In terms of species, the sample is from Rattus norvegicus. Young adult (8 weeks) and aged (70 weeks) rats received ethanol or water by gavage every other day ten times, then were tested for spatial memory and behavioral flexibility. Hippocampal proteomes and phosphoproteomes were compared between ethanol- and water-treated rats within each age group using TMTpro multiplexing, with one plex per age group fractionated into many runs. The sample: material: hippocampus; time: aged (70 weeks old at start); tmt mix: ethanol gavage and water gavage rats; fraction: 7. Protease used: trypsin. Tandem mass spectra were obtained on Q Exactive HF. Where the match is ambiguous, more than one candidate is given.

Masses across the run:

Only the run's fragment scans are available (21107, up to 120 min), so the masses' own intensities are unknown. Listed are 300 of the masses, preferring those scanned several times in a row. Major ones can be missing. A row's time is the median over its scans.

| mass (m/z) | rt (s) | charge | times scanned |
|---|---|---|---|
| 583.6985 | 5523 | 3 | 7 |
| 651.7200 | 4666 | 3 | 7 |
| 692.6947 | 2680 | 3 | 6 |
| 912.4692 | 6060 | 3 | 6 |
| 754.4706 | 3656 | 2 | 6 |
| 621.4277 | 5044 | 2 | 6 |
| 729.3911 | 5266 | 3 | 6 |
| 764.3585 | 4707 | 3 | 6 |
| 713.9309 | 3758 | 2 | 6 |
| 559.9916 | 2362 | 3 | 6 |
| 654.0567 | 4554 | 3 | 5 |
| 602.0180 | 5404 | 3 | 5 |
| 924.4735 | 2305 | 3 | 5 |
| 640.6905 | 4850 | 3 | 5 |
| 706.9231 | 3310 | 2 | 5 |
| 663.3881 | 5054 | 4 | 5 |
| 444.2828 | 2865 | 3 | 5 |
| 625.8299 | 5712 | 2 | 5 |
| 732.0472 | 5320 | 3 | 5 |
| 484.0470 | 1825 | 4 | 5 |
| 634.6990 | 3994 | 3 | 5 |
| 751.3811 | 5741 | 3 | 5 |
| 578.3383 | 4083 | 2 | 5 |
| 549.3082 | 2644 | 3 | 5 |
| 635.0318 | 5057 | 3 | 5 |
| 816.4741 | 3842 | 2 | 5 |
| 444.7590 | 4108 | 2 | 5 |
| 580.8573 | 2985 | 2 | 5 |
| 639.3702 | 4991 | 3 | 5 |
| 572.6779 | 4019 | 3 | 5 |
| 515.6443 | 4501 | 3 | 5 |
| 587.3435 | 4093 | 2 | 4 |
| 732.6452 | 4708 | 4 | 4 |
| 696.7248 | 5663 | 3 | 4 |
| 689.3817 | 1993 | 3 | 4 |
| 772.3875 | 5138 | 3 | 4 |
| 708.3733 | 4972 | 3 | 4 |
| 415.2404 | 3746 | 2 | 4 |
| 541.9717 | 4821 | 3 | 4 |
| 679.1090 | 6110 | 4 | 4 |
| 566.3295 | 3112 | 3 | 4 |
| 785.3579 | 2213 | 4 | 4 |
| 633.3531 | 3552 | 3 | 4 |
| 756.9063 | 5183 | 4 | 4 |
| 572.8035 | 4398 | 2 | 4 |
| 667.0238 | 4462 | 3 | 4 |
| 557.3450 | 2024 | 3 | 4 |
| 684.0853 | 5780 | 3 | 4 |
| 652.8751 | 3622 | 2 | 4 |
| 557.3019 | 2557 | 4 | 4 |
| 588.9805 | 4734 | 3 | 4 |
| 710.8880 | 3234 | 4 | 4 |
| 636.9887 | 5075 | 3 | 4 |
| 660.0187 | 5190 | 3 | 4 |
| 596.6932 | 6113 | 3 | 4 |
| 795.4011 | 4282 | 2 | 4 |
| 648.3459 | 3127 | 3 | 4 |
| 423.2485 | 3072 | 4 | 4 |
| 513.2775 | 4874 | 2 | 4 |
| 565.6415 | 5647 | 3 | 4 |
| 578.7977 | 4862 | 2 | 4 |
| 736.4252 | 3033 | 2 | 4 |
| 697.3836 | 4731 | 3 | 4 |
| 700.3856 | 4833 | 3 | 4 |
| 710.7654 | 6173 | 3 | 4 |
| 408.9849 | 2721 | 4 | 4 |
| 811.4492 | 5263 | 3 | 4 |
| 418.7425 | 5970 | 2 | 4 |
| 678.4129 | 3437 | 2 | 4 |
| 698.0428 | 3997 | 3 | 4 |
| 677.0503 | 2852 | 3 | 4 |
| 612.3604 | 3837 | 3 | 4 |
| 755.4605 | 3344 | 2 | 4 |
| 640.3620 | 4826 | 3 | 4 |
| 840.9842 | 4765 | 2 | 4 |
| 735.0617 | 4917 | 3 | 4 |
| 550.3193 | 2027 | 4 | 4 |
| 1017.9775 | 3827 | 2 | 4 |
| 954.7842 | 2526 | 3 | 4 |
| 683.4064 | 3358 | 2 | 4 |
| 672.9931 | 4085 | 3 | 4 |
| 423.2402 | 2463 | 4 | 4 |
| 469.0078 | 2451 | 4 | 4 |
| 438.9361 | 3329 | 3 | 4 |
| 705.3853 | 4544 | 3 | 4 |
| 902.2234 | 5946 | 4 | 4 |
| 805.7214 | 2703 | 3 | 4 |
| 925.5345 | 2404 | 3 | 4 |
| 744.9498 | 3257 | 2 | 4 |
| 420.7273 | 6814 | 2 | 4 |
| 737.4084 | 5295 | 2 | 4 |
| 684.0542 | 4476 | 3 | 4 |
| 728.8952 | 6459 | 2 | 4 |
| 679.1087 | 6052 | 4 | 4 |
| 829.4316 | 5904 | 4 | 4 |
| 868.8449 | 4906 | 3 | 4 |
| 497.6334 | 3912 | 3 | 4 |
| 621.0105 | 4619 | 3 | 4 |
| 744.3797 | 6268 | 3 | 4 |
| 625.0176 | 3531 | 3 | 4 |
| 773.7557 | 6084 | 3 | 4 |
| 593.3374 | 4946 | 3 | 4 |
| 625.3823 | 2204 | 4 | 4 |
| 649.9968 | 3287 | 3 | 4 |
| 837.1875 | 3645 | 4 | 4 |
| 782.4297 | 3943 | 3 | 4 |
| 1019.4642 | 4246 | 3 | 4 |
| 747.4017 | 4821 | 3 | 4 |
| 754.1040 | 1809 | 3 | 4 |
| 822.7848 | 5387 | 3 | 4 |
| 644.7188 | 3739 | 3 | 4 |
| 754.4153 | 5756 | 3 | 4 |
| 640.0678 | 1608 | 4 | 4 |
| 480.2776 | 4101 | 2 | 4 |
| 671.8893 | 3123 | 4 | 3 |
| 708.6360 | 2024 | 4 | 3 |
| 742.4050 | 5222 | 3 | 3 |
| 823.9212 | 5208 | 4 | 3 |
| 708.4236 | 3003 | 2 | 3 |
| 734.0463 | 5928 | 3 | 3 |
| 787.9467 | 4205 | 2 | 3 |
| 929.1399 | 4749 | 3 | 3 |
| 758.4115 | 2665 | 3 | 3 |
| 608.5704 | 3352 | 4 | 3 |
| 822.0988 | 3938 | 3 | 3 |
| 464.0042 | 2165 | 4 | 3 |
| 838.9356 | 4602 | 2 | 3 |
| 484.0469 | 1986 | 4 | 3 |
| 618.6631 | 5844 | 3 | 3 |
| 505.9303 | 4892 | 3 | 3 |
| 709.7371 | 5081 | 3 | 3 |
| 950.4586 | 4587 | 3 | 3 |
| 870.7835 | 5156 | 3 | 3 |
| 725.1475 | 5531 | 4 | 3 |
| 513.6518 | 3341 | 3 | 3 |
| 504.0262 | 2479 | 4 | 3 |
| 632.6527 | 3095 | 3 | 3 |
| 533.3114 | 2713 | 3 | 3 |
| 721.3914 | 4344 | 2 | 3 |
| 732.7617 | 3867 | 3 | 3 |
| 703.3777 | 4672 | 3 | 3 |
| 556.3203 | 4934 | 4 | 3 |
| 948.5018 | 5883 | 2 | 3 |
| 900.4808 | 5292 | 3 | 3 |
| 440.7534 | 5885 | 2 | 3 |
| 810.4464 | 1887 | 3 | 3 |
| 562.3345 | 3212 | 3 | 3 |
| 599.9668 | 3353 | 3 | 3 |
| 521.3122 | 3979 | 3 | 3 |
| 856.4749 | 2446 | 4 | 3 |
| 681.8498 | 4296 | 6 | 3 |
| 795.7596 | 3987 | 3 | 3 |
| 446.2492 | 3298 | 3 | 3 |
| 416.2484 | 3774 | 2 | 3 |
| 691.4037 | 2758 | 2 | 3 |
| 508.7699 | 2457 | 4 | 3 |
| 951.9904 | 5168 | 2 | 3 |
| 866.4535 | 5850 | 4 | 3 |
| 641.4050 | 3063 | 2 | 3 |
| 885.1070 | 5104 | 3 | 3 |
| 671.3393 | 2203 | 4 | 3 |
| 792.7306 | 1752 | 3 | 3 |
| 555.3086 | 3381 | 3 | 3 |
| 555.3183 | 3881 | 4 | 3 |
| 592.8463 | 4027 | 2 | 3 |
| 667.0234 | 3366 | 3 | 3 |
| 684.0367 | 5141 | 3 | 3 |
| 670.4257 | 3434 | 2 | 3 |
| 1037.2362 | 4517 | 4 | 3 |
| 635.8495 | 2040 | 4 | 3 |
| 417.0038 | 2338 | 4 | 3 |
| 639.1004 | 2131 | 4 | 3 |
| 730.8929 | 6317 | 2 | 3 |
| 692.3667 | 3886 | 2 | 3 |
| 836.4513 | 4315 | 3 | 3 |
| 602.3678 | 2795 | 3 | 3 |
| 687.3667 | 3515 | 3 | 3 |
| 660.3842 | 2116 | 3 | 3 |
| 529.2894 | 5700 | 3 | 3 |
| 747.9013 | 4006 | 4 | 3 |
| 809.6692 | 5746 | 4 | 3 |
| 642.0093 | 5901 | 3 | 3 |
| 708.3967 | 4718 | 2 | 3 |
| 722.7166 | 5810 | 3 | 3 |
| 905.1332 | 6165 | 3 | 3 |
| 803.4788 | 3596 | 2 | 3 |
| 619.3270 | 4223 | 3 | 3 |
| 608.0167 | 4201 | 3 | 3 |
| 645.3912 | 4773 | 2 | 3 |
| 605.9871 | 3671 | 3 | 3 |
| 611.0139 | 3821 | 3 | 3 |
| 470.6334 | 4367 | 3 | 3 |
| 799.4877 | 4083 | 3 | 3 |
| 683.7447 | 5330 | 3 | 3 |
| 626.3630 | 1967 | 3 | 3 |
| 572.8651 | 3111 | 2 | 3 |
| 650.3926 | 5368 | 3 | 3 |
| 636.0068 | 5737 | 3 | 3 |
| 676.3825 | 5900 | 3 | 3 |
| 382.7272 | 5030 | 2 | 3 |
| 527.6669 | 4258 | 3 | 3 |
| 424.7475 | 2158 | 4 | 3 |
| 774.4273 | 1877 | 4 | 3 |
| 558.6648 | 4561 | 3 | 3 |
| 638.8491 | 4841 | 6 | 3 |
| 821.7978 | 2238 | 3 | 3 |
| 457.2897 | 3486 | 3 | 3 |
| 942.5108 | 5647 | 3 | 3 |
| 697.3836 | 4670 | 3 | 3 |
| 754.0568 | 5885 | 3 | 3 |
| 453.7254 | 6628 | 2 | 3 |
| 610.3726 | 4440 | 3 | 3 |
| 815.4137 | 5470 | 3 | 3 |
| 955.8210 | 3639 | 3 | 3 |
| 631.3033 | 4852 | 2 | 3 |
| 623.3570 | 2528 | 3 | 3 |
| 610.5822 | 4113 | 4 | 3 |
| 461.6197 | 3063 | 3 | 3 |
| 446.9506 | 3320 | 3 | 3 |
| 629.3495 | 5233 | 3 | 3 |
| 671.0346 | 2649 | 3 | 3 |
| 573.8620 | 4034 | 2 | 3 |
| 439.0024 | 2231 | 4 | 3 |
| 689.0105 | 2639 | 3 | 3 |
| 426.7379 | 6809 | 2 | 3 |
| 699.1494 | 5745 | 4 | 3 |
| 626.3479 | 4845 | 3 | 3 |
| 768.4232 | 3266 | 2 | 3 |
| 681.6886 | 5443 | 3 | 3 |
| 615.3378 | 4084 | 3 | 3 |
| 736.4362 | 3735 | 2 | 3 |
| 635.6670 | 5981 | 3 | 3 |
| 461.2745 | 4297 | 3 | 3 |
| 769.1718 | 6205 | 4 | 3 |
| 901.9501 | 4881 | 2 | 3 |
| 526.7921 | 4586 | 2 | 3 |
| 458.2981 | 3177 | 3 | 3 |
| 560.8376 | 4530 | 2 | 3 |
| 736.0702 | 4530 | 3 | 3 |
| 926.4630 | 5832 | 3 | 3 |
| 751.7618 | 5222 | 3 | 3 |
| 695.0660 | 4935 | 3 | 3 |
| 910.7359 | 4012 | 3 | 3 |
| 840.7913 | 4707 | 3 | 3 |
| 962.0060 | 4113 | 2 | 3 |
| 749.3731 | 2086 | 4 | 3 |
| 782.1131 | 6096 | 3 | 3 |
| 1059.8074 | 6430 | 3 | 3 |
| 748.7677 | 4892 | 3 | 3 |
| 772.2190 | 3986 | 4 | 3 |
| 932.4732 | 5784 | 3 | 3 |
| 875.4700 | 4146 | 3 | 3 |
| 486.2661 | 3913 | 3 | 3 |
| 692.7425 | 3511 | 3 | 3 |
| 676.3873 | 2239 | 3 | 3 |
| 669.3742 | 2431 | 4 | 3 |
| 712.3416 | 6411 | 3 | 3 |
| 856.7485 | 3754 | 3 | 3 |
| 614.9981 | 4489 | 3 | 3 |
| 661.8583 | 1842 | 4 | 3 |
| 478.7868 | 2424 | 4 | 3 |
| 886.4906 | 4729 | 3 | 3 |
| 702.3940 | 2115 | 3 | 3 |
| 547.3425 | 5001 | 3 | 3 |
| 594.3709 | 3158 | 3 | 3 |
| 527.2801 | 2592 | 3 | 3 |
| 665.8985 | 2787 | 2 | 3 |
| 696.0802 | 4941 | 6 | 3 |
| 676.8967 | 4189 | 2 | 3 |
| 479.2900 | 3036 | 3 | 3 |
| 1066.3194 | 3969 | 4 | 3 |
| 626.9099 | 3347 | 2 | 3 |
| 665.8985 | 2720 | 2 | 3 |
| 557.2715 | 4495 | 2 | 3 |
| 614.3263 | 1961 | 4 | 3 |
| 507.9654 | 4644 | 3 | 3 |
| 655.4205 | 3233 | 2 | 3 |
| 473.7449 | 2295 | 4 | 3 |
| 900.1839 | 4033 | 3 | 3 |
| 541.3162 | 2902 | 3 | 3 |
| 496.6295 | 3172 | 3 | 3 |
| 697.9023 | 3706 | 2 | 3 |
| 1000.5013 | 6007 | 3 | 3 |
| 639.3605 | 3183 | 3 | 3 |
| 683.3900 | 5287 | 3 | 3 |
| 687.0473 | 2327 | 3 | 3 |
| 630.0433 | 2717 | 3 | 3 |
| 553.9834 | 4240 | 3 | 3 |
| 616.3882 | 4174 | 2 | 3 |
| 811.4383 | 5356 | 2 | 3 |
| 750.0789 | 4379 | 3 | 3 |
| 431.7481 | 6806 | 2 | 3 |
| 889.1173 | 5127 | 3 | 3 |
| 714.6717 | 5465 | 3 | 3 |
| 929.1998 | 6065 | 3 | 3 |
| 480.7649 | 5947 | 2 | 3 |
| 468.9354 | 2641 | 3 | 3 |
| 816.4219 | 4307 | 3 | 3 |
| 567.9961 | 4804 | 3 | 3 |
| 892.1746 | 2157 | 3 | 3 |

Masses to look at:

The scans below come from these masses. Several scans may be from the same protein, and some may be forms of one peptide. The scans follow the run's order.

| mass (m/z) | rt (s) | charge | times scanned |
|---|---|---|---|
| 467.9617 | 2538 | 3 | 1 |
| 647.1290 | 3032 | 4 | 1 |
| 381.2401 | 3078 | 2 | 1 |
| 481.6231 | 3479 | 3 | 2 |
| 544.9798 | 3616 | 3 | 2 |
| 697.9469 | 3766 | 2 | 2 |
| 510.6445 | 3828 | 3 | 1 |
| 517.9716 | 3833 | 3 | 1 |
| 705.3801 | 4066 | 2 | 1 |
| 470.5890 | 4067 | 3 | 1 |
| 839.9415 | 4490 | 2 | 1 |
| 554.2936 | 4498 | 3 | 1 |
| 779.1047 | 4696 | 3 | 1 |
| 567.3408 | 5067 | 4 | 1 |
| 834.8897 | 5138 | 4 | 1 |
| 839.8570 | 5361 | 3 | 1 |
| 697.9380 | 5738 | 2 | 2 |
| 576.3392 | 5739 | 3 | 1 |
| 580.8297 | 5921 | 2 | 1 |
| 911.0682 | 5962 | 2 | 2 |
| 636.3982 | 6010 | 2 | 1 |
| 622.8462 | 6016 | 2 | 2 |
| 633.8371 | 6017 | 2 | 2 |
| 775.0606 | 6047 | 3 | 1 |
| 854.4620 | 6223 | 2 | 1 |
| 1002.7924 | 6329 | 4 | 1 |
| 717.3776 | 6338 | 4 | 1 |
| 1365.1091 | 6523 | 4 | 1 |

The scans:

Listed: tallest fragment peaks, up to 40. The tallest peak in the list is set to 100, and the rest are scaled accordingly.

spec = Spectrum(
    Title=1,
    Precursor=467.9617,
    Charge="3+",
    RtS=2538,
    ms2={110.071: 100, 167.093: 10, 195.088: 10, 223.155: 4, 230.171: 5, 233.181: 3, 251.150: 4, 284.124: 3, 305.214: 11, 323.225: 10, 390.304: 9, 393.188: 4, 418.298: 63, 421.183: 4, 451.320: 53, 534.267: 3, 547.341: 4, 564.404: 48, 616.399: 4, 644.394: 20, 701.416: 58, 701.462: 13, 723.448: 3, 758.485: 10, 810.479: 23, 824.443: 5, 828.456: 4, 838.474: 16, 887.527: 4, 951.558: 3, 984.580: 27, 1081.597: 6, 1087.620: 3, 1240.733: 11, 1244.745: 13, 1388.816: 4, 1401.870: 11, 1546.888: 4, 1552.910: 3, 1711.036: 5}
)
Best candidate: [TMTpro]-LPEGHLK[TMTpro] - confident
Protein: Heat shock 70 kDa protein 12A (Hspa12a, A0A8I6A691)
Marked peaks: y1 = 451.32, y2 = 564.40, y3 = 701.46, y4 = 758.49, y5 = 887.53, y6 = 984.58, b1 = 418.30, b3 = 644.39, b4 = 701.42, b5 = 838.47, b6 = 951.56, a1 = 390.30, a3 = 616.40, a5 = 810.48, p = 1401.87, internal GH-28 = 167.09, internal GH = 195.09, internal HL-28 = 223.16, internal HL = 251.15, internal PEG = 284.12, internal PEGH = 421.18, internal PEGHL = 534.27, immonium H = 110.07, cleaved tag = 305.21

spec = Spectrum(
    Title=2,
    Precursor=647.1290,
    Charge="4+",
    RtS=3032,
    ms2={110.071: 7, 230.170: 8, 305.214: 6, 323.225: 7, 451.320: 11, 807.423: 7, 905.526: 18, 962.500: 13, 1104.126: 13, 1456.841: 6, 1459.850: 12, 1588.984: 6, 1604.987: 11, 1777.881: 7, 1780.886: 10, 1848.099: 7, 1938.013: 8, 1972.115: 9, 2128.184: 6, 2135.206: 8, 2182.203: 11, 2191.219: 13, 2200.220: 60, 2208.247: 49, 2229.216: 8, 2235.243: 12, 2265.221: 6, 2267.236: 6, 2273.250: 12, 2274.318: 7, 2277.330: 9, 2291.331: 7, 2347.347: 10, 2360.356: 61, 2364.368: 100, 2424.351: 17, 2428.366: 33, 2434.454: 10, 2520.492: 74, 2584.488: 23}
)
Best candidate: [TMTpro]-M[Oxidation]ERPFPGIK[TMTpro]PEEVK[TMTpro] - possible
Protein: Inositol-3-phosphate synthase 1 (Isyna1, Q6AYK3), if the peptide is right
Marked peaks: y1 = 451.32, y5 = 905.53, y9 = 1604.99, b13 = 2135.21, b12-64 = 1972.12, cleaved tag = 305.21

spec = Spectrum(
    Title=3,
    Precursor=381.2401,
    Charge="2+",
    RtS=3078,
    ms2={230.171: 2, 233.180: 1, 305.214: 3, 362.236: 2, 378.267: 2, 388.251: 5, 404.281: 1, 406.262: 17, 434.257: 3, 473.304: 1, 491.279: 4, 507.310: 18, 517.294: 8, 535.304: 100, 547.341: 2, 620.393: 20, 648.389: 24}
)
Best candidate: no reliable match

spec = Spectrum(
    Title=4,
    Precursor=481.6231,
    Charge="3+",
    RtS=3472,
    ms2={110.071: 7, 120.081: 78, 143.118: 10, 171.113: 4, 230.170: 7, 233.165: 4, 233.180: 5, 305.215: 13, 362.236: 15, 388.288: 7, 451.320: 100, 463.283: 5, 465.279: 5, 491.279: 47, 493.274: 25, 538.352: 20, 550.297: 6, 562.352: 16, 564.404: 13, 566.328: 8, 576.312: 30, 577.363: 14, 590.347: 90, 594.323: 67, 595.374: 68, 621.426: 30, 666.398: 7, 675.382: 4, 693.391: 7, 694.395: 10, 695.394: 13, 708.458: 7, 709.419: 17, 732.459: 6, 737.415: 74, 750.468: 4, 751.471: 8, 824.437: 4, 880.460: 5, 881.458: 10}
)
Best candidate: [TMTpro]-GMTVEGLK[TMTpro] - confident
Protein: Bifunctional glutamate/proline--tRNA ligase (Eprs1, A0A8I6GJ92)
Marked peaks: y1 = 451.32, y2 = 564.40, y3 = 621.43, y4 = 750.47, b1 = 362.24, b2 = 493.27, b3 = 594.32, b4 = 693.39, y4-18 = 732.46, b3-18 = 576.31, b4-18 = 675.38, a2 = 465.28, a3 = 566.33, cleaved tag = 305.22

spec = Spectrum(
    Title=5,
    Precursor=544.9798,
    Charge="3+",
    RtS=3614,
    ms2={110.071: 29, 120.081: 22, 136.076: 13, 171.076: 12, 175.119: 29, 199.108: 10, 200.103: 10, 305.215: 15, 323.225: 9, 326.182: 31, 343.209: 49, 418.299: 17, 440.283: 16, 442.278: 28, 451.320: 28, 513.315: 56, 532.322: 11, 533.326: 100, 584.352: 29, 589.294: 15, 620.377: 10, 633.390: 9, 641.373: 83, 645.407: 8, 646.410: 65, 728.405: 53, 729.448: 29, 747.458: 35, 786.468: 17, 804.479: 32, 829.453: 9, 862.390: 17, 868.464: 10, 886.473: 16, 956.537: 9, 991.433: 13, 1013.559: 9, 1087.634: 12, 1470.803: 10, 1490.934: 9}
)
Best candidate: [TMTpro]-LDLTGTSGAAVPAR - confident
Protein: Heat shock 70 kDa protein 12A (Hspa12a, A0A8I6A691)
Marked peaks: y1 = 175.12, y3 = 343.21, y4 = 442.28, y5 = 513.32, y6 = 584.35, y7 = 641.37, y8 = 728.41, y9 = 829.45, y10 = 886.47, b1 = 418.30, b2 = 533.33, b3 = 646.41, b4 = 747.46, b5 = 804.48, y3-17 = 326.18, y10-18 = 868.46, b4-18 = 729.45, b5-18 = 786.47, internal GAA = 200.10, cleaved tag = 305.22

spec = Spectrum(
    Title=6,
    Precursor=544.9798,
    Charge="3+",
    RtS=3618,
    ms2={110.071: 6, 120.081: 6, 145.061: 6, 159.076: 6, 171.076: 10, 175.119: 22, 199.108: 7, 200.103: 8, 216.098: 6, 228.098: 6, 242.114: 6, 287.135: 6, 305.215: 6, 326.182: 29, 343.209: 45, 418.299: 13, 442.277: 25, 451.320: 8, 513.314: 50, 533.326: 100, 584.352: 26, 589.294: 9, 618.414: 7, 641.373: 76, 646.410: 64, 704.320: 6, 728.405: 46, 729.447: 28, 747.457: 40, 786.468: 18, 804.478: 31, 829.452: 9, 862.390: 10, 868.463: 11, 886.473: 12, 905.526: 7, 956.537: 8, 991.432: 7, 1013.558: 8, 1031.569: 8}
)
The same precursor as scan 5 and at about the same time. Shared peaks include that scan's y3, y4, y5, y6, y7, y8, y9 and y10.
Best candidate: [TMTpro]-LDLTGTSGAAVPAR - confident
Protein: Heat shock 70 kDa protein 12A (Hspa12a, A0A8I6A691)
Marked peaks: y1 = 175.12, y3 = 343.21, y4 = 442.28, y5 = 513.31, y6 = 584.35, y7 = 641.37, y8 = 728.41, y9 = 829.45, y10 = 886.47, b1 = 418.30, b2 = 533.33, b3 = 646.41, b4 = 747.46, b5 = 804.48, b6 = 905.53, y3-17 = 326.18, y10-18 = 868.46, b4-18 = 729.45, b5-18 = 786.47, b8-18 = 1031.57, a3 = 618.41, internal SG = 145.06, internal TG = 159.08, internal GAA = 200.10, internal SGA = 216.10, internal SGAA = 287.14, cleaved tag = 305.22

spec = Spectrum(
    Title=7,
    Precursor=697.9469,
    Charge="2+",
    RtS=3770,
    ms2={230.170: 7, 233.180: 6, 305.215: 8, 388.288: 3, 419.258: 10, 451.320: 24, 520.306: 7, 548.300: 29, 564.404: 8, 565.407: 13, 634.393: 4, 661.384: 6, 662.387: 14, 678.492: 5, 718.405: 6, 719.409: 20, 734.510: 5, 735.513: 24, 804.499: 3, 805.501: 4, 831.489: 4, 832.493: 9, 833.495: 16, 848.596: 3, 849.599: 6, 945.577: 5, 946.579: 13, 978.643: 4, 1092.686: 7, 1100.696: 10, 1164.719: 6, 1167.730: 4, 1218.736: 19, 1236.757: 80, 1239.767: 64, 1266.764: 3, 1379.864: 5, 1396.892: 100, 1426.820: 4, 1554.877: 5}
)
Best candidate: [TMTpro]-NEIGILK[TMTpro] - confident
Protein: CaM kinase-like vesicle-associated protein (Camkv, Q63092)
Marked peaks: y1 = 451.32, y2 = 564.40, y4 = 734.51, b1 = 419.26, b2 = 548.30, b3 = 661.38, b4 = 718.41, b5 = 831.49, a2 = 520.31, cleaved tag = 305.22

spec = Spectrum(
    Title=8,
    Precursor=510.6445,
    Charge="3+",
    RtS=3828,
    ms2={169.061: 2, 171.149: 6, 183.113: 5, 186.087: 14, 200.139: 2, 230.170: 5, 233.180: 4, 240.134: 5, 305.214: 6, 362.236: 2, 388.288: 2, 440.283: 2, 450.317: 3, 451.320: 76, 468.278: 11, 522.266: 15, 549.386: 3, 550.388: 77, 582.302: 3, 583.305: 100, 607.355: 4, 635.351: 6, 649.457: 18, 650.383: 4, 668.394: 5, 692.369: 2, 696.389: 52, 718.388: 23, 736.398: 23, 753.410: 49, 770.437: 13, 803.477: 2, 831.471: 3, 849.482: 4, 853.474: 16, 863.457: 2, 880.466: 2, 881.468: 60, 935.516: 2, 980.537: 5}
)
Best candidate: [TMTpro]-YDLGQVVK[TMTpro] - confident
Protein: CaM kinase-like vesicle-associated protein (Camkv, Q63092)
Marked peaks: y1 = 451.32, y2 = 550.39, y3 = 649.46, b1 = 468.28, b2 = 583.31, b3 = 696.39, b4 = 753.41, b5 = 881.47, b6 = 980.54, b5-18 = 863.46, a1 = 440.28, a3 = 668.39, a5 = 853.47, internal GQ = 186.09, cleaved tag = 305.21

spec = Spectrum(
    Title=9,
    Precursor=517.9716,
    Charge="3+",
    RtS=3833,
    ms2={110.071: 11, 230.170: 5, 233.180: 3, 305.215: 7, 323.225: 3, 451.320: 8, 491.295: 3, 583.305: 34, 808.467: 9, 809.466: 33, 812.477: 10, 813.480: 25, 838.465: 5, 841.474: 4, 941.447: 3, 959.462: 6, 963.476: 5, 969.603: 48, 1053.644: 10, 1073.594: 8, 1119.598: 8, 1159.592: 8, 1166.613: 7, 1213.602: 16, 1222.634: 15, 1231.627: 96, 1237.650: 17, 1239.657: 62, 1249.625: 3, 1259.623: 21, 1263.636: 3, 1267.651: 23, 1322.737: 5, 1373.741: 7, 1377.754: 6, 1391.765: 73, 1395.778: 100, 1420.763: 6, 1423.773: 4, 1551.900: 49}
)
Best candidate: none found

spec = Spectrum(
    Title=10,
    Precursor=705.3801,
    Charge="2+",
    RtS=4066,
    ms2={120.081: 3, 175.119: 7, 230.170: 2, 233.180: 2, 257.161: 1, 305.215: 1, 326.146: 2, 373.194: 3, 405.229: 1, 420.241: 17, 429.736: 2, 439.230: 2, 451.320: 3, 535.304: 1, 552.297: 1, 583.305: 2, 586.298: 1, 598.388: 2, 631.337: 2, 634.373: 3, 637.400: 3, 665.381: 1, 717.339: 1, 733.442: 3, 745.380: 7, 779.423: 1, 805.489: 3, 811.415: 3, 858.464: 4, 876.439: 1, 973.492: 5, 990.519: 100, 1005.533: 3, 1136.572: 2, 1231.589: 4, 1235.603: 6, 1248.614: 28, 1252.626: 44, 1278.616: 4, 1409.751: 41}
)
Best candidate: [TMTpro]-DPNNLFMVR - confident
Protein: 26S proteasome non-ATPase regulatory subunit 2 (Psmd2, Q4FZT9)
Marked peaks: y1 = 175.12, y3 = 405.23, y4 = 552.30, y5 = 665.38, y6 = 779.42, y8 = 990.52, b1 = 420.24, b3 = 631.34, b4 = 745.38, b5 = 858.46, b6 = 1005.53, b7 = 1136.57, y2-17 = 257.16, y7-17 = 876.44, y8-17 = 973.49, p = 1409.75, internal PNN = 326.15, internal PNNL = 439.23, internal PNNLF = 586.30, internal PNNLFM = 717.34, immonium F = 120.08, cleaved tag = 305.22

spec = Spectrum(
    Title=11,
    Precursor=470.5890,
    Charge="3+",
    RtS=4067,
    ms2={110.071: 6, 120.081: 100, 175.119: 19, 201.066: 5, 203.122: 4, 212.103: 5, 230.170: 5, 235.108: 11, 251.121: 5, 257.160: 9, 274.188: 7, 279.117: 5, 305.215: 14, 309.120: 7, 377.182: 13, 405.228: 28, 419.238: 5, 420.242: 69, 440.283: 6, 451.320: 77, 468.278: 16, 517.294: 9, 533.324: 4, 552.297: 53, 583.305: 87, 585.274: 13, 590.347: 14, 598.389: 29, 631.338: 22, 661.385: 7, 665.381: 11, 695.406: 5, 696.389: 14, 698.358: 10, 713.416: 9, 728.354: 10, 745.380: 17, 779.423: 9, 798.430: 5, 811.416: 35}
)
The same neutral mass as scan 10, at another charge and at about the same time. Shared peaks include scan 10's b1, b3, b4, y1, y3, y4, y5 and y6.
Best candidate: [TMTpro]-DPNNLFMVR - confident
Protein: 26S proteasome non-ATPase regulatory subunit 2 (Psmd2, Q4FZT9)
Marked peaks: y1 = 175.12, y2 = 274.19, y3 = 405.23, y4 = 552.30, y5 = 665.38, y6 = 779.42, b1 = 420.24, b2 = 517.29, b3 = 631.34, b4 = 745.38, y2-17 = 257.16, b4-17 = 728.35, internal PN = 212.10, internal FM-28 = 251.12, internal FM = 279.12, immonium F = 120.08, cleaved tag = 305.22

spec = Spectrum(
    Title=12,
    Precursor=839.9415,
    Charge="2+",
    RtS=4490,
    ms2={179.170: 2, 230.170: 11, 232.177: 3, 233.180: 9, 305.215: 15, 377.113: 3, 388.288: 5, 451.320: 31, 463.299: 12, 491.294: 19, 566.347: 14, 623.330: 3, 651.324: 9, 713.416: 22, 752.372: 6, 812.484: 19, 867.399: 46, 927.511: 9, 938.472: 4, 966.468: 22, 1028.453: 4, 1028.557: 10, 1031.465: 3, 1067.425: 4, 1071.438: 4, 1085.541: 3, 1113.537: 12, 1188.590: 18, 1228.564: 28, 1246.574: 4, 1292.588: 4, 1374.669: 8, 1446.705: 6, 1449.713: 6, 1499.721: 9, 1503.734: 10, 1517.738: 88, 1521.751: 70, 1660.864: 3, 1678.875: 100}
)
Best candidate: [TMTpro]-WC[Carbamidomethyl]TDVFDK[TMTpro] - confident
Protein: Heat shock 70 kDa protein 12A (Hspa12a, A0A8I6A691)
Marked peaks: y1 = 451.32, y2 = 566.35, y3 = 713.42, y4 = 812.48, y5 = 927.51, y6 = 1028.56, y7 = 1188.59, b1 = 491.29, b2 = 651.32, b3 = 752.37, b4 = 867.40, b5 = 966.47, b6 = 1113.54, b7 = 1228.56, a1 = 463.30, a2 = 623.33, a5 = 938.47, a6 = 1085.54, p = 1678.88, internal C[Carbamidomethyl]TD = 377.11, cleaved tag = 305.22

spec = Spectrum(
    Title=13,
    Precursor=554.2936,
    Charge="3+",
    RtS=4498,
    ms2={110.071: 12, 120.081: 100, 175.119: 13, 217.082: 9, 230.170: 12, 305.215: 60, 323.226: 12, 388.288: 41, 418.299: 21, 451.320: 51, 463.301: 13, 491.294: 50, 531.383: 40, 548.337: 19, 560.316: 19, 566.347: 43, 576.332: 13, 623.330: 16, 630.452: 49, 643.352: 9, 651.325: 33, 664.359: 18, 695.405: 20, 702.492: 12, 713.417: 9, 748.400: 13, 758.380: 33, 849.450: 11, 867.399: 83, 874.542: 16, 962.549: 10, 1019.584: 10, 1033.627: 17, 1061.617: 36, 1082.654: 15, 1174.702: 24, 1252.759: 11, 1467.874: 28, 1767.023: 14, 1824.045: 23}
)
Best candidate: not identified

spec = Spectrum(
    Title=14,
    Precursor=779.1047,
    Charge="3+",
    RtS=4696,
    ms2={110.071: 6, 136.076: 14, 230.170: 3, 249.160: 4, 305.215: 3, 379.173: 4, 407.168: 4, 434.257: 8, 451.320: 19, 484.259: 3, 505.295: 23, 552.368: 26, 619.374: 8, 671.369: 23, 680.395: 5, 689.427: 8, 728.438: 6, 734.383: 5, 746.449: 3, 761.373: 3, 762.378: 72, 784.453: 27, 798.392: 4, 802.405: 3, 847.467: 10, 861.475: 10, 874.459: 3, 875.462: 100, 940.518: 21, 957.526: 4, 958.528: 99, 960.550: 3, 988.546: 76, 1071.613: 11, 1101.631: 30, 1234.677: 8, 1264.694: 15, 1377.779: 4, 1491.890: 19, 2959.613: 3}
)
Best candidate: [TMTpro]-EAPC[Carbamidomethyl]ILIYIPDGHTK[TMTpro] - confident
Protein: Bifunctional glutamate/proline--tRNA ligase (Eprs1, A0A8I6GJ92)
Marked peaks: y1 = 451.32, y2 = 552.37, y3 = 689.43, y4 = 746.45, y5 = 861.48, y6 = 958.53, y7 = 1071.61, y8 = 1234.68, b1 = 434.26, b2 = 505.30, b4 = 762.38, b5 = 875.46, b6 = 988.55, b7 = 1101.63, b8 = 1264.69, b9 = 1377.78, y4-18 = 728.44, y6-18 = 940.52, a4 = 734.38, a5 = 847.47, a6 = 960.55, internal PDGH = 407.17, internal PC[Carbamidomethyl]IL = 484.26, immonium H = 110.07, immonium Y = 136.08, cleaved tag = 305.22

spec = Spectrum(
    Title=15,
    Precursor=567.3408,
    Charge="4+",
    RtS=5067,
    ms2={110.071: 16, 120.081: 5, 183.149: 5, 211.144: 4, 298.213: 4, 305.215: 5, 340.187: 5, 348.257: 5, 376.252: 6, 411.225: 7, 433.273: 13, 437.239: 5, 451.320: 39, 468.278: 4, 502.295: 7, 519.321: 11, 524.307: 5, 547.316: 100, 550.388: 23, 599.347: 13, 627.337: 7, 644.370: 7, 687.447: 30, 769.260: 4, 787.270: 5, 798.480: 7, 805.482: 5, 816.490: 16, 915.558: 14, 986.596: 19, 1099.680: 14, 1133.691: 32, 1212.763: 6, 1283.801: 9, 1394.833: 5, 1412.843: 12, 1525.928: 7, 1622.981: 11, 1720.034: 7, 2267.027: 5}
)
Best candidate: [TMTpro]-AGNPPLEALLAVEHVK[TMTpro] - confident
Protein: Bifunctional glutamate/proline--tRNA ligase (Eprs1, A0A8I6GJ92)
Marked peaks: y1 = 451.32, y2 = 550.39, y3 = 687.45, y4 = 816.49, y5 = 915.56, y6 = 986.60, y7 = 1099.68, y8 = 1212.76, y9 = 1283.80, y10 = 1412.84, y11 = 1525.93, y12 = 1622.98, y13 = 1720.03, b1 = 376.25, b2 = 433.27, b3 = 547.32, b4 = 644.37, y4-18 = 798.48, y10-18 = 1394.83, b4-17 = 627.34, a1 = 348.26, a3 = 519.32, internal PL-28 = 183.15, internal PL = 211.14, internal ALL = 298.21, internal PLE = 340.19, internal PLEA = 411.23, internal PPLE = 437.24, internal PLEAL = 524.31, immonium H = 110.07, cleaved tag = 305.22

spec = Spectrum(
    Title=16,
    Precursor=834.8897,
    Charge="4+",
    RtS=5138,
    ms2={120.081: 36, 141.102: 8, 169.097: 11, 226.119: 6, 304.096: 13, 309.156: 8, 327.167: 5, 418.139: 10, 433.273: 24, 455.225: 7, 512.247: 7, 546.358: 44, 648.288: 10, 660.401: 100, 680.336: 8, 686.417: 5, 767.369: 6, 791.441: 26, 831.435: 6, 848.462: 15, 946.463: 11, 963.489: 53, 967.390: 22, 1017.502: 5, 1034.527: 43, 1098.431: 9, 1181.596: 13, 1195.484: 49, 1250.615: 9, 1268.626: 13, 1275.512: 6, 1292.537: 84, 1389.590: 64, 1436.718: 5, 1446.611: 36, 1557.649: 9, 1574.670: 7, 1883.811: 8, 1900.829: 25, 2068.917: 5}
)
Best candidate: [TMTpro]-GAINMGDAFSPAPAGTQGPPPMMGMNMNNR - confident
Protein: Paraspeckle component 1 (Pspc1, Q4KLH4)
Marked peaks: y5 = 648.29, y8 = 967.39, y9 = 1098.43, y10 = 1195.48, y11 = 1292.54, y12 = 1389.59, y13 = 1446.61, y14 = 1574.67, y18 = 1900.83, y20 = 2068.92, b2 = 433.27, b3 = 546.36, b4 = 660.40, b5 = 791.44, b6 = 848.46, b7 = 963.49, b8 = 1034.53, b9 = 1181.60, b10 = 1268.63, b12 = 1436.72, y11-17 = 1275.51, y14-17 = 1557.65, y18-17 = 1883.81, b6-17 = 831.44, b7-17 = 946.46, b8-17 = 1017.50, b10-18 = 1250.62, internal PA-28 = 141.10, internal PA = 169.10, internal PAG = 226.12, internal MGD = 304.10, internal PAGT = 327.17, internal NMGD = 418.14, internal PAGTQ = 455.23, internal PAGTQG = 512.25, immonium F = 120.08

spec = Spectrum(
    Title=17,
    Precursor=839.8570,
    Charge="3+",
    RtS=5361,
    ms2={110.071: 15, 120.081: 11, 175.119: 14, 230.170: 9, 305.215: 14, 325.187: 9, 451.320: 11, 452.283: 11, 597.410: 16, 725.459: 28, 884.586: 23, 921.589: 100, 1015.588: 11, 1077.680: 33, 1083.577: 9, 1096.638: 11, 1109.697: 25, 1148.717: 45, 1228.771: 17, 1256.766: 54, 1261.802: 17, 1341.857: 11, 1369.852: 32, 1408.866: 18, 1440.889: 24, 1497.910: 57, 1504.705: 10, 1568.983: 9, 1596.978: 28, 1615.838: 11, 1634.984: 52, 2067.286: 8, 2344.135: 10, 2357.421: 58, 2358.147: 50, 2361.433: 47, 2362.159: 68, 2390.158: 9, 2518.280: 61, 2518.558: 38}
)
Best candidate: [TMTpro]-FK[TMTpro]PGAFIAGVPVQPVLIR - confident
Protein: 1-acylglycerol-3-phosphate O-acyltransferase 7 (Lysophosphatidic acid acyltransferase, eta) (Predicted) (Lpcat4, A6HP43)
Marked peaks: y1 = 175.12, y5 = 597.41, y8 = 921.59, y10 = 1077.68, y11 = 1148.72, y12 = 1261.80, y13 = 1408.87, b1 = 452.28, b2 = 884.59, b5 = 1109.70, b6 = 1256.77, b7 = 1369.85, b8 = 1440.89, b9 = 1497.91, b10 = 1596.98, a6 = 1228.77, a7 = 1341.86, a10 = 1568.98, internal PVQ = 325.19, immonium F = 120.08, cleaved tag = 305.22

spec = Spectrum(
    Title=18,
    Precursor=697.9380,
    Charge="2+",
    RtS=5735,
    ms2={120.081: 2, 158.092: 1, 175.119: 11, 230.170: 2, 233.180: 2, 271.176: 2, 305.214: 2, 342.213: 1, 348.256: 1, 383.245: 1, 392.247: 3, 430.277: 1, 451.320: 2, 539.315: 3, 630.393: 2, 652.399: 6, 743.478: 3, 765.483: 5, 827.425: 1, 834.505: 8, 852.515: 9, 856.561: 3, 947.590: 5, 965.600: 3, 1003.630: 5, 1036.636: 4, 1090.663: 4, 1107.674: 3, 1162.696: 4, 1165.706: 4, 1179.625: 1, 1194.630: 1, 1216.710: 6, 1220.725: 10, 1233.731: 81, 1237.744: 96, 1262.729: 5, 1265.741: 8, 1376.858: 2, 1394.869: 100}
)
Best candidate: [TMTpro]-SFLLSLAALR - confident
Protein: 5'-3' exonuclease PLD3 (Pld3, Q5FVH2)
Marked peaks: y1 = 175.12, y4 = 430.28, y6 = 630.39, y7 = 743.48, y8 = 856.56, y9 = 1003.63, b1 = 392.25, b2 = 539.32, b3 = 652.40, b4 = 765.48, b5 = 852.52, b6 = 965.60, b7 = 1036.64, b8 = 1107.67, y1-17 = 158.09, y2-17 = 271.18, y3-17 = 342.21, b5-18 = 834.51, b6-18 = 947.59, p = 1394.87, immonium F = 120.08, cleaved tag = 305.21

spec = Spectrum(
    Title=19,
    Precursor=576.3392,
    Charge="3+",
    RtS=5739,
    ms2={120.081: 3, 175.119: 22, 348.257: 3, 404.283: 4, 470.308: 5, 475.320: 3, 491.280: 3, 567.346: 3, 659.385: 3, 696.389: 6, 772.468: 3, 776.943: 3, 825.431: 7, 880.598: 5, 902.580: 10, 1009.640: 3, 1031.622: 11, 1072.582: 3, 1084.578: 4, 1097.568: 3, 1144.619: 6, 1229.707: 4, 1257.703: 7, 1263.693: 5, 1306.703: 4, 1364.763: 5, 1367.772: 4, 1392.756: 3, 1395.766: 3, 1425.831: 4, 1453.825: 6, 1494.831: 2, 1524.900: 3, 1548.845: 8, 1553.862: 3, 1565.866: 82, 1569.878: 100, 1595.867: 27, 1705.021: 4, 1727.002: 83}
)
Best candidate: [TMTpro]-VYEELLAIPVVR plus a sodium ion in place of a proton (+21.982 Da), site not determined - probable
Protein: Bifunctional glutamate/proline--tRNA ligase (Eprs1, A0A8I6GJ92)
Marked peaks: y1 = 175.12, y4 = 470.31, y8 = 880.60, y9 = 1031.62, b1 = 404.28, b2 = 567.35, b3 = 696.39, b7 = 1144.62, b8 = 1257.70, b10 = 1453.83, y11-17 = 1306.70, a8 = 1229.71, a10 = 1425.83, p = 1727.00

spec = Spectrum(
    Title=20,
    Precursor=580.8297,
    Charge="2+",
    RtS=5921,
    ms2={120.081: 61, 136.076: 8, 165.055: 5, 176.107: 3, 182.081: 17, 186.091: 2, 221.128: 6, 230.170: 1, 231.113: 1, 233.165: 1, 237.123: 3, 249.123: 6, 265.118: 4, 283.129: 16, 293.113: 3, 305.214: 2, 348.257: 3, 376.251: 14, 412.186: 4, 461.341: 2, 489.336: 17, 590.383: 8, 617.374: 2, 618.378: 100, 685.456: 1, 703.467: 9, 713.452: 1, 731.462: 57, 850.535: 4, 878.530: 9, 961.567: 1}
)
Best candidate: [TMTpro]-ALEIFTY - confident
Protein: Heat shock 70 kDa protein 12A (Hspa12a, A0A8I6A691)
Marked peaks: y1 = 182.08, y2 = 283.13, b1 = 376.25, b2 = 489.34, b3 = 618.38, b4 = 731.46, b5 = 878.53, y2-18 = 265.12, y3-18 = 412.19, b4-18 = 713.45, b6-18 = 961.57, a1 = 348.26, a2 = 461.34, a3 = 590.38, a4 = 703.47, a5 = 850.54, internal FT-28 = 221.13, internal FT-18 = 231.11, internal FT = 249.12, immonium F = 120.08, immonium Y = 136.08, cleaved tag = 305.21

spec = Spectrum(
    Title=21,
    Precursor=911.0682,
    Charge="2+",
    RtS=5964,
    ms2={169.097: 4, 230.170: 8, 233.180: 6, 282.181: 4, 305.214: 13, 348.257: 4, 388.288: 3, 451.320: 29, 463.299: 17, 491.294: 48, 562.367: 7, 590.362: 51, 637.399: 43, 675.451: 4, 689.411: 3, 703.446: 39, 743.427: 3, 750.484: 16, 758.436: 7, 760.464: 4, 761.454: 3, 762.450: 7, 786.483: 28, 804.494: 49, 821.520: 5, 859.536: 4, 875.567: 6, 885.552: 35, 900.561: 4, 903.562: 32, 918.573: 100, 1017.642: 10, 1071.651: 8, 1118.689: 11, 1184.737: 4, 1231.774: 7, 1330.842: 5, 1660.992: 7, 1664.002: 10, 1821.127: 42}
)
Best candidate: [TMTpro]-WVITVPAIWK[TMTpro] - likely; [TMTpro]-WVLTVPAIWK[TMTpro] - unlikely
Protein: Heat shock 70 kDa protein 12A (Hspa12a, A0A8I6A691)
Marked peaks for the first candidate: y1 = 451.32, y2 = 637.40, y3 = 750.48, y4 = 821.52, y5 = 918.57, y6 = 1017.64, y7 = 1118.69, y8 = 1231.77, y9 = 1330.84, b1 = 491.29, b2 = 590.36, b3 = 703.45, b4 = 804.49, b5 = 903.56, b7 = 1071.65, b8 = 1184.74, b4-18 = 786.48, b5-18 = 885.55, a1 = 463.30, a2 = 562.37, a3 = 675.45, a5 = 875.57, p = 1821.13, internal PA = 169.10, internal PAI = 282.18, cleaved tag = 305.21

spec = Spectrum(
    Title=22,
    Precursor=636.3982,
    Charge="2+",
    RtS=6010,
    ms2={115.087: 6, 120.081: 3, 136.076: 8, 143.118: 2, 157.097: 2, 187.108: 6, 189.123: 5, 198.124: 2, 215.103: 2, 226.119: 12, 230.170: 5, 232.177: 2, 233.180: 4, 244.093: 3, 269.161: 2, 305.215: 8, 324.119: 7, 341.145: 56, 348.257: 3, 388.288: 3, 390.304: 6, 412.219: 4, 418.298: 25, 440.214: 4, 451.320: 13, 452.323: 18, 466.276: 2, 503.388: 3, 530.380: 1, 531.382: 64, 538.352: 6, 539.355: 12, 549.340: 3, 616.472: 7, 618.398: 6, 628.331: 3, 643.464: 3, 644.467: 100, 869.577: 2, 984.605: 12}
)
Best candidate: [TMTpro]-IIIPQDVGL - confident
Protein: Heat shock 70 kDa protein 12A (Hspa12a, A0A8I6A691)
Marked peaks: y2 = 189.12, y6 = 628.33, b1 = 418.30, b2 = 531.38, b3 = 644.47, b5 = 869.58, b6 = 984.61, a1 = 390.30, a2 = 503.39, a3 = 616.47, internal VG = 157.10, internal DV-28 = 187.11, internal PQ-28 = 198.12, internal DV = 215.10, internal PQ = 226.12, internal QD = 244.09, internal PQD = 341.15, internal PQDV = 440.21, cleaved tag = 305.22

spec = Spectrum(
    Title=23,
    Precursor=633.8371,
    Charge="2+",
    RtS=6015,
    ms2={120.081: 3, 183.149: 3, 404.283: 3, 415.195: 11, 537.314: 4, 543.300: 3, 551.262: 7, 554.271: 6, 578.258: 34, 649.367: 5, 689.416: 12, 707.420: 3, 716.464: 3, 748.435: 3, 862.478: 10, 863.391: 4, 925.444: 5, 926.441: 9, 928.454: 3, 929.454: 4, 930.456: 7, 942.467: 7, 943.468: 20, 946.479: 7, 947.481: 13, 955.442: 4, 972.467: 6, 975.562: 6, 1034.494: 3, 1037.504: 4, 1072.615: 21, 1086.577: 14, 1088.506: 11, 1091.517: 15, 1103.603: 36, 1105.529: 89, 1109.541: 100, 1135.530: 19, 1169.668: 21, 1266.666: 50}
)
Best candidate: unknown

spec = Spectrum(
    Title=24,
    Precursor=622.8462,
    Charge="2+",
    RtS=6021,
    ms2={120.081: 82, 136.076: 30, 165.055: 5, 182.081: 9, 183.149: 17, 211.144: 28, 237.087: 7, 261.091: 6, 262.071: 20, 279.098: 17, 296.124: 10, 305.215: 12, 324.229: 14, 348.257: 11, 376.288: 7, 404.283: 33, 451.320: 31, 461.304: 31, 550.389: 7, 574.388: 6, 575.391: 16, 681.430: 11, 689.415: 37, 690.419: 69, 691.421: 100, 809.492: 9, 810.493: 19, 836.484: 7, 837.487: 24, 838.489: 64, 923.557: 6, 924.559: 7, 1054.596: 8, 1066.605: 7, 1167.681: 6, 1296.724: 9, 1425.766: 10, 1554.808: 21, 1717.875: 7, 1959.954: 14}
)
Best candidate: [TMTpro]-VGIDFLNY - confident
Protein: Heat shock 70 kDa protein 12A (Hspa12a, A0A8I6A691)
Marked peaks: y1 = 182.08, y2 = 296.12, b1 = 404.28, b2 = 461.30, b3 = 574.39, b4 = 689.42, b5 = 836.48, y2-17 = 279.10, a1 = 376.29, immonium F = 120.08, immonium Y = 136.08, cleaved tag = 305.22

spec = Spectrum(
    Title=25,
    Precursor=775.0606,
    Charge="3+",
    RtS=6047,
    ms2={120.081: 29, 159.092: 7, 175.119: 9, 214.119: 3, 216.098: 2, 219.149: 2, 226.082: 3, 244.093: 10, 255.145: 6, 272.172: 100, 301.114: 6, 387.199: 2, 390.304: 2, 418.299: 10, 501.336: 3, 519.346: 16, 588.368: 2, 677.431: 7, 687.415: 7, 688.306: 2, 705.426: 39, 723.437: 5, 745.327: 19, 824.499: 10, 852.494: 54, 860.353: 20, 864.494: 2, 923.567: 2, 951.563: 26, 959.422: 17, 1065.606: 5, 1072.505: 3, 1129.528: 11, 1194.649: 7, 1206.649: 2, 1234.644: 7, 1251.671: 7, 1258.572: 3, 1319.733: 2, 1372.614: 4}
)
Best candidate: [TMTpro]-LTWFVNEGLVDGWDDPR - confident
Protein: Bifunctional glutamate/proline--tRNA ligase (Eprs1, A0A8I6GJ92)
Marked peaks: y1 = 175.12, y2 = 272.17, y3 = 387.20, y5 = 688.31, y6 = 745.33, y7 = 860.35, y8 = 959.42, y9 = 1072.51, y10 = 1129.53, y11 = 1258.57, y12 = 1372.61, b1 = 418.30, b2 = 519.35, b3 = 705.43, b4 = 852.49, b5 = 951.56, b6 = 1065.61, b7 = 1194.65, b8 = 1251.67, y2-17 = 255.15, b2-18 = 501.34, b3-18 = 687.42, b8-17 = 1234.64, a1 = 390.30, a3 = 677.43, a4 = 824.50, a5 = 923.57, internal VN = 214.12, internal NE-28 = 216.10, internal NE-18 = 226.08, internal NE = 244.09, internal NEG = 301.11, immonium F = 120.08, immonium W = 159.09

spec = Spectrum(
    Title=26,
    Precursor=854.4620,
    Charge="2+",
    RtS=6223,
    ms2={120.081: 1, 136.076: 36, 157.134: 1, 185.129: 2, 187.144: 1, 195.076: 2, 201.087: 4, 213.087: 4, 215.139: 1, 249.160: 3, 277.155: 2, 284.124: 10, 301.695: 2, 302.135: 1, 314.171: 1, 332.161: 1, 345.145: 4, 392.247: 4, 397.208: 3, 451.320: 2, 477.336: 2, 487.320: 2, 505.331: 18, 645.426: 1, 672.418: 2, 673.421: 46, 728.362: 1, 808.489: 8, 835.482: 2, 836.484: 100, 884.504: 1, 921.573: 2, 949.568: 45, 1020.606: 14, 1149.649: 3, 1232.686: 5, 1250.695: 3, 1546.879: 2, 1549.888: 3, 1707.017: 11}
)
Best candidate: [TMTpro]-SIPAYLAETLYY - confident
Protein: Annexin A5 (Anxa5, P14668)
Marked peaks: y2 = 345.15, b1 = 392.25, b2 = 505.33, b4 = 673.42, b5 = 836.48, b6 = 949.57, b7 = 1020.61, b8 = 1149.65, b9 = 1250.70, b2-18 = 487.32, b9-18 = 1232.69, a2 = 477.34, a4 = 645.43, a5 = 808.49, a6 = 921.57, internal LA-28 = 157.13, internal LA = 185.13, internal TL-28 = 187.14, internal AE = 201.09, internal TL = 215.14, internal YL-28 = 249.16, internal YL = 277.16, internal AET-18 = 284.12, internal AET = 302.14, internal LAE = 314.17, internal PAY = 332.16, immonium Y = 136.08

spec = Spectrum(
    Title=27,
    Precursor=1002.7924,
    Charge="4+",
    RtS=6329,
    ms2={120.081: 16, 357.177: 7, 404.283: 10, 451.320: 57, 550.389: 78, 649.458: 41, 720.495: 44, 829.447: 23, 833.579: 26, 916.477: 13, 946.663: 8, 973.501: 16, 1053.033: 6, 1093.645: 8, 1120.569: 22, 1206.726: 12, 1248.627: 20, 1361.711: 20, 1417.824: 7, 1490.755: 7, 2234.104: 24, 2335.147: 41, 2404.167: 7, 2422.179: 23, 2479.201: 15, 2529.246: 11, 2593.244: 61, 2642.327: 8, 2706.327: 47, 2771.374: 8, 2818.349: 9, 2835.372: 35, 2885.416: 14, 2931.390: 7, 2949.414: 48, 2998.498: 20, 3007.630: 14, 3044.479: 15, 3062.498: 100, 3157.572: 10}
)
Best candidate: [TMTpro]-YM[Oxidation]TISGFQIEETIDRETSGNLENLLLAVVK[TMTpro] - confident
Protein: Annexin A5 (Anxa5, P14668)
Marked peaks: y1 = 451.32, y2 = 550.39, y3 = 649.46, y4 = 720.50, y5 = 833.58, y6 = 946.66, b4 = 829.45, b5 = 916.48, b6 = 973.50, b7 = 1120.57, b8 = 1248.63, b9 = 1361.71, b10 = 1490.76, b15^2 = 1053.03, b16 = 2234.10, b17 = 2335.15, b18 = 2422.18, b19 = 2479.20, b20 = 2593.24, b21 = 2706.33, b22 = 2835.37, b23 = 2949.41, b24 = 3062.50, b18-18 = 2404.17, b20-64 = 2529.25, b21-64 = 2642.33, b22-64 = 2771.37, b22-17 = 2818.35, b23-64 = 2885.42, b23-18 = 2931.39, b24-64 = 2998.50, b24-18 = 3044.48, b25-18 = 3157.57, internal NLE = 357.18, immonium F = 120.08

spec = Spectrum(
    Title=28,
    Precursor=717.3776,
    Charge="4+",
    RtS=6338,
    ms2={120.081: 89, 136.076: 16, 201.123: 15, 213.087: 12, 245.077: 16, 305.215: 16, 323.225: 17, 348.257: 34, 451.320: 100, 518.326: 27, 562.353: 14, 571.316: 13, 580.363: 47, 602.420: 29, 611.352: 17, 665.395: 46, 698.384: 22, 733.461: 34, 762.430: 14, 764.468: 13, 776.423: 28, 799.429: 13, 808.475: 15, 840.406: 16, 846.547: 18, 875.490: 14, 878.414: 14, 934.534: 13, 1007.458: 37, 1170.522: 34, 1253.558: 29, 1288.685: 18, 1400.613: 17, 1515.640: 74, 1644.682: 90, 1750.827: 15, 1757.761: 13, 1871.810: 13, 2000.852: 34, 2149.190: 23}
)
Best candidate: [TMTpro]-LALMLNDM[Oxidation]ELVEDIFTSC[Carbamidomethyl]K[TMTpro] - probable
Protein: 26S proteasome non-ATPase regulatory subunit 2 (Psmd2, Q4FZT9)
Marked peaks: y1 = 451.32, y2 = 611.35, y3 = 698.38, y4 = 799.43, b3 = 602.42, b4 = 733.46, b5 = 846.55, immonium F = 120.08, cleaved tag = 305.22

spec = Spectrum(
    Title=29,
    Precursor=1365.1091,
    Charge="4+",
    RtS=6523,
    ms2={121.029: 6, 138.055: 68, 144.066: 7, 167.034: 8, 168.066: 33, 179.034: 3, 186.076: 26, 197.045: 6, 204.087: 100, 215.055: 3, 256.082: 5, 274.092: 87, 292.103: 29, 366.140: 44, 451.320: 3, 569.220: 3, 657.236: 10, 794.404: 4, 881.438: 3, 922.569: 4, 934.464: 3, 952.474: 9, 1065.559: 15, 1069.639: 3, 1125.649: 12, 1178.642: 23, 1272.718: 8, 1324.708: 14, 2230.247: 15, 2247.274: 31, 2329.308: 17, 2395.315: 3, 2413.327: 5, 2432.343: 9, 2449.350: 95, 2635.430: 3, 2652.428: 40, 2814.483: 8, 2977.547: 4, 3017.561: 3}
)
Best candidate: [TMTpro]-MTQESALIFPFLNK[TMTpro] plus an N-glycan near 3210 Da; its composition is open - probable
Protein: Cell adhesion molecule 3 (Cadm3, Q1WIM3)
Marked peaks: y1 = 451.32, y5 = 922.57, y6 = 1069.64, b4 = 794.40, b5 = 881.44, b6 = 952.47, b7 = 1065.56, b8 = 1178.64, b6-18 = 934.46, oxonium HexNAc fragment = 138.06, oxonium HexNAc fragment = 144.07, oxonium HexNAc-2H2O = 168.07, oxonium HexNAc-H2O = 186.08, oxonium HexNAc = 204.09, oxonium NeuAc-H2O = 274.09, oxonium NeuAc = 292.10, oxonium HexHexNAc = 366.14, oxonium HexHexNAcNeuAc = 657.24, Y0 = 2247.27, Y4 = 2977.55

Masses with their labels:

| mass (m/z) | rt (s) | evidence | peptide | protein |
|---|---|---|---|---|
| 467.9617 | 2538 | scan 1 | [TMTpro]-LPEGHLK[TMTpro] | Hspa12a |
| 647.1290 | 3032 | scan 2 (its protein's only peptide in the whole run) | [TMTpro]-M[Oxidation]ERPFPGIK[TMTpro]PEEVK[TMTpro] (uncertain) | Isyna1, if the peptide is right (rests on one peptide) |
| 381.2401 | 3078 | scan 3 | not assigned | - |
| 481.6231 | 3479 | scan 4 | [TMTpro]-GMTVEGLK[TMTpro] | Eprs1 |
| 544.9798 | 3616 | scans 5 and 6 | [TMTpro]-LDLTGTSGAAVPAR | Hspa12a |
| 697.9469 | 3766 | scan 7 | [TMTpro]-NEIGILK[TMTpro] | Camkv |
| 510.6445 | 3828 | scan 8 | [TMTpro]-YDLGQVVK[TMTpro] | Camkv |
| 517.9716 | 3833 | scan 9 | not assigned | - |
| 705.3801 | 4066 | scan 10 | [TMTpro]-DPNNLFMVR | Psmd2 |
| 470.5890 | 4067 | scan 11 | [TMTpro]-DPNNLFMVR | Psmd2 |
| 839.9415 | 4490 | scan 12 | [TMTpro]-WC[Carbamidomethyl]TDVFDK[TMTpro] | Hspa12a |
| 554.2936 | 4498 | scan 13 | not assigned | - |
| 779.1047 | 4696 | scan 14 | [TMTpro]-EAPC[Carbamidomethyl]ILIYIPDGHTK[TMTpro] | Eprs1 |
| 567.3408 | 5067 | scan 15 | [TMTpro]-AGNPPLEALLAVEHVK[TMTpro] | Eprs1 |
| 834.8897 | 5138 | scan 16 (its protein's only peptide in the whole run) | [TMTpro]-GAINMGDAFSPAPAGTQGPPPMMGMNMNNR | Pspc1 (rests on one peptide) |
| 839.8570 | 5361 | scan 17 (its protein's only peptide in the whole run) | [TMTpro]-FK[TMTpro]PGAFIAGVPVQPVLIR | Lpcat4 (rests on one peptide) |
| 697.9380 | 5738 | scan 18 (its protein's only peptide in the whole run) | [TMTpro]-SFLLSLAALR | Pld3 (rests on one peptide) |
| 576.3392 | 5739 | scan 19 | [TMTpro]-VYEELLAIPVVR with a sodium ion in place of a proton (+21.982 Da) (unlocalised) | Eprs1 |
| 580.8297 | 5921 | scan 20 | [TMTpro]-ALEIFTY | Hspa12a |
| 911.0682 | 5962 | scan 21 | [TMTpro]-WVITVPAIWK[TMTpro] (I or L uncertain) | Hspa12a |
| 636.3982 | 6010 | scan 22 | [TMTpro]-IIIPQDVGL | Hspa12a |
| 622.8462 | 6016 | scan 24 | [TMTpro]-VGIDFLNY | Hspa12a |
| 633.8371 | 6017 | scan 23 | not assigned | - |
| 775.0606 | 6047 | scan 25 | [TMTpro]-LTWFVNEGLVDGWDDPR | Eprs1 |
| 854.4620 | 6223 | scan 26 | [TMTpro]-SIPAYLAETLYY | Anxa5 |
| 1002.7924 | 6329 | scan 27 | [TMTpro]-YM[Oxidation]TISGFQIEETIDRETSGNLENLLLAVVK[TMTpro] | Anxa5 |
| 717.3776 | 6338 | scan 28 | [TMTpro]-LALMLNDM[Oxidation]ELVEDIFTSC[Carbamidomethyl]K[TMTpro] | Psmd2 |
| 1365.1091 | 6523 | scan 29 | [TMTpro]-MTQESALIFPFLNK[TMTpro] carrying about 3210 Da of N-glycan of unsettled composition | Cadm3 |

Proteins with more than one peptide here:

- Scans 1, 5, 6, 12, 20, 21, 22 and 24: 7 peptides of Heat shock 70 kDa protein 12A (Hspa12a, A0A8I6A691). These scans cover residues 181-187, 215-224, 346-352, 520-528, 579-586, 642-655 and 684-691 of its 691 residues.
- Scans 4, 14, 15, 19 and 25: 5 peptides of Bifunctional glutamate/proline--tRNA ligase (Eprs1, A0A8I6GJ92). These scans cover residues 10-25, 438-454, 465-472, 701-715 and 1203-1214 of its 1519 residues.
- Scans 7 and 8: 2 peptides of CaM kinase-like vesicle-associated protein (Camkv, Q63092). These scans cover residues 24-31 and 69-75 of its 504 residues.
- Scans 10, 11 and 28: 2 peptides of 26S proteasome non-ATPase regulatory subunit 2 (Psmd2, Q4FZT9). These scans cover residues 268-286 and 755-763 of its 908 residues.
- Scans 26 and 27: 2 peptides of Annexin A5 (Anxa5, P14668). These scans cover residues 211-240 and 244-255 of its 319 residues.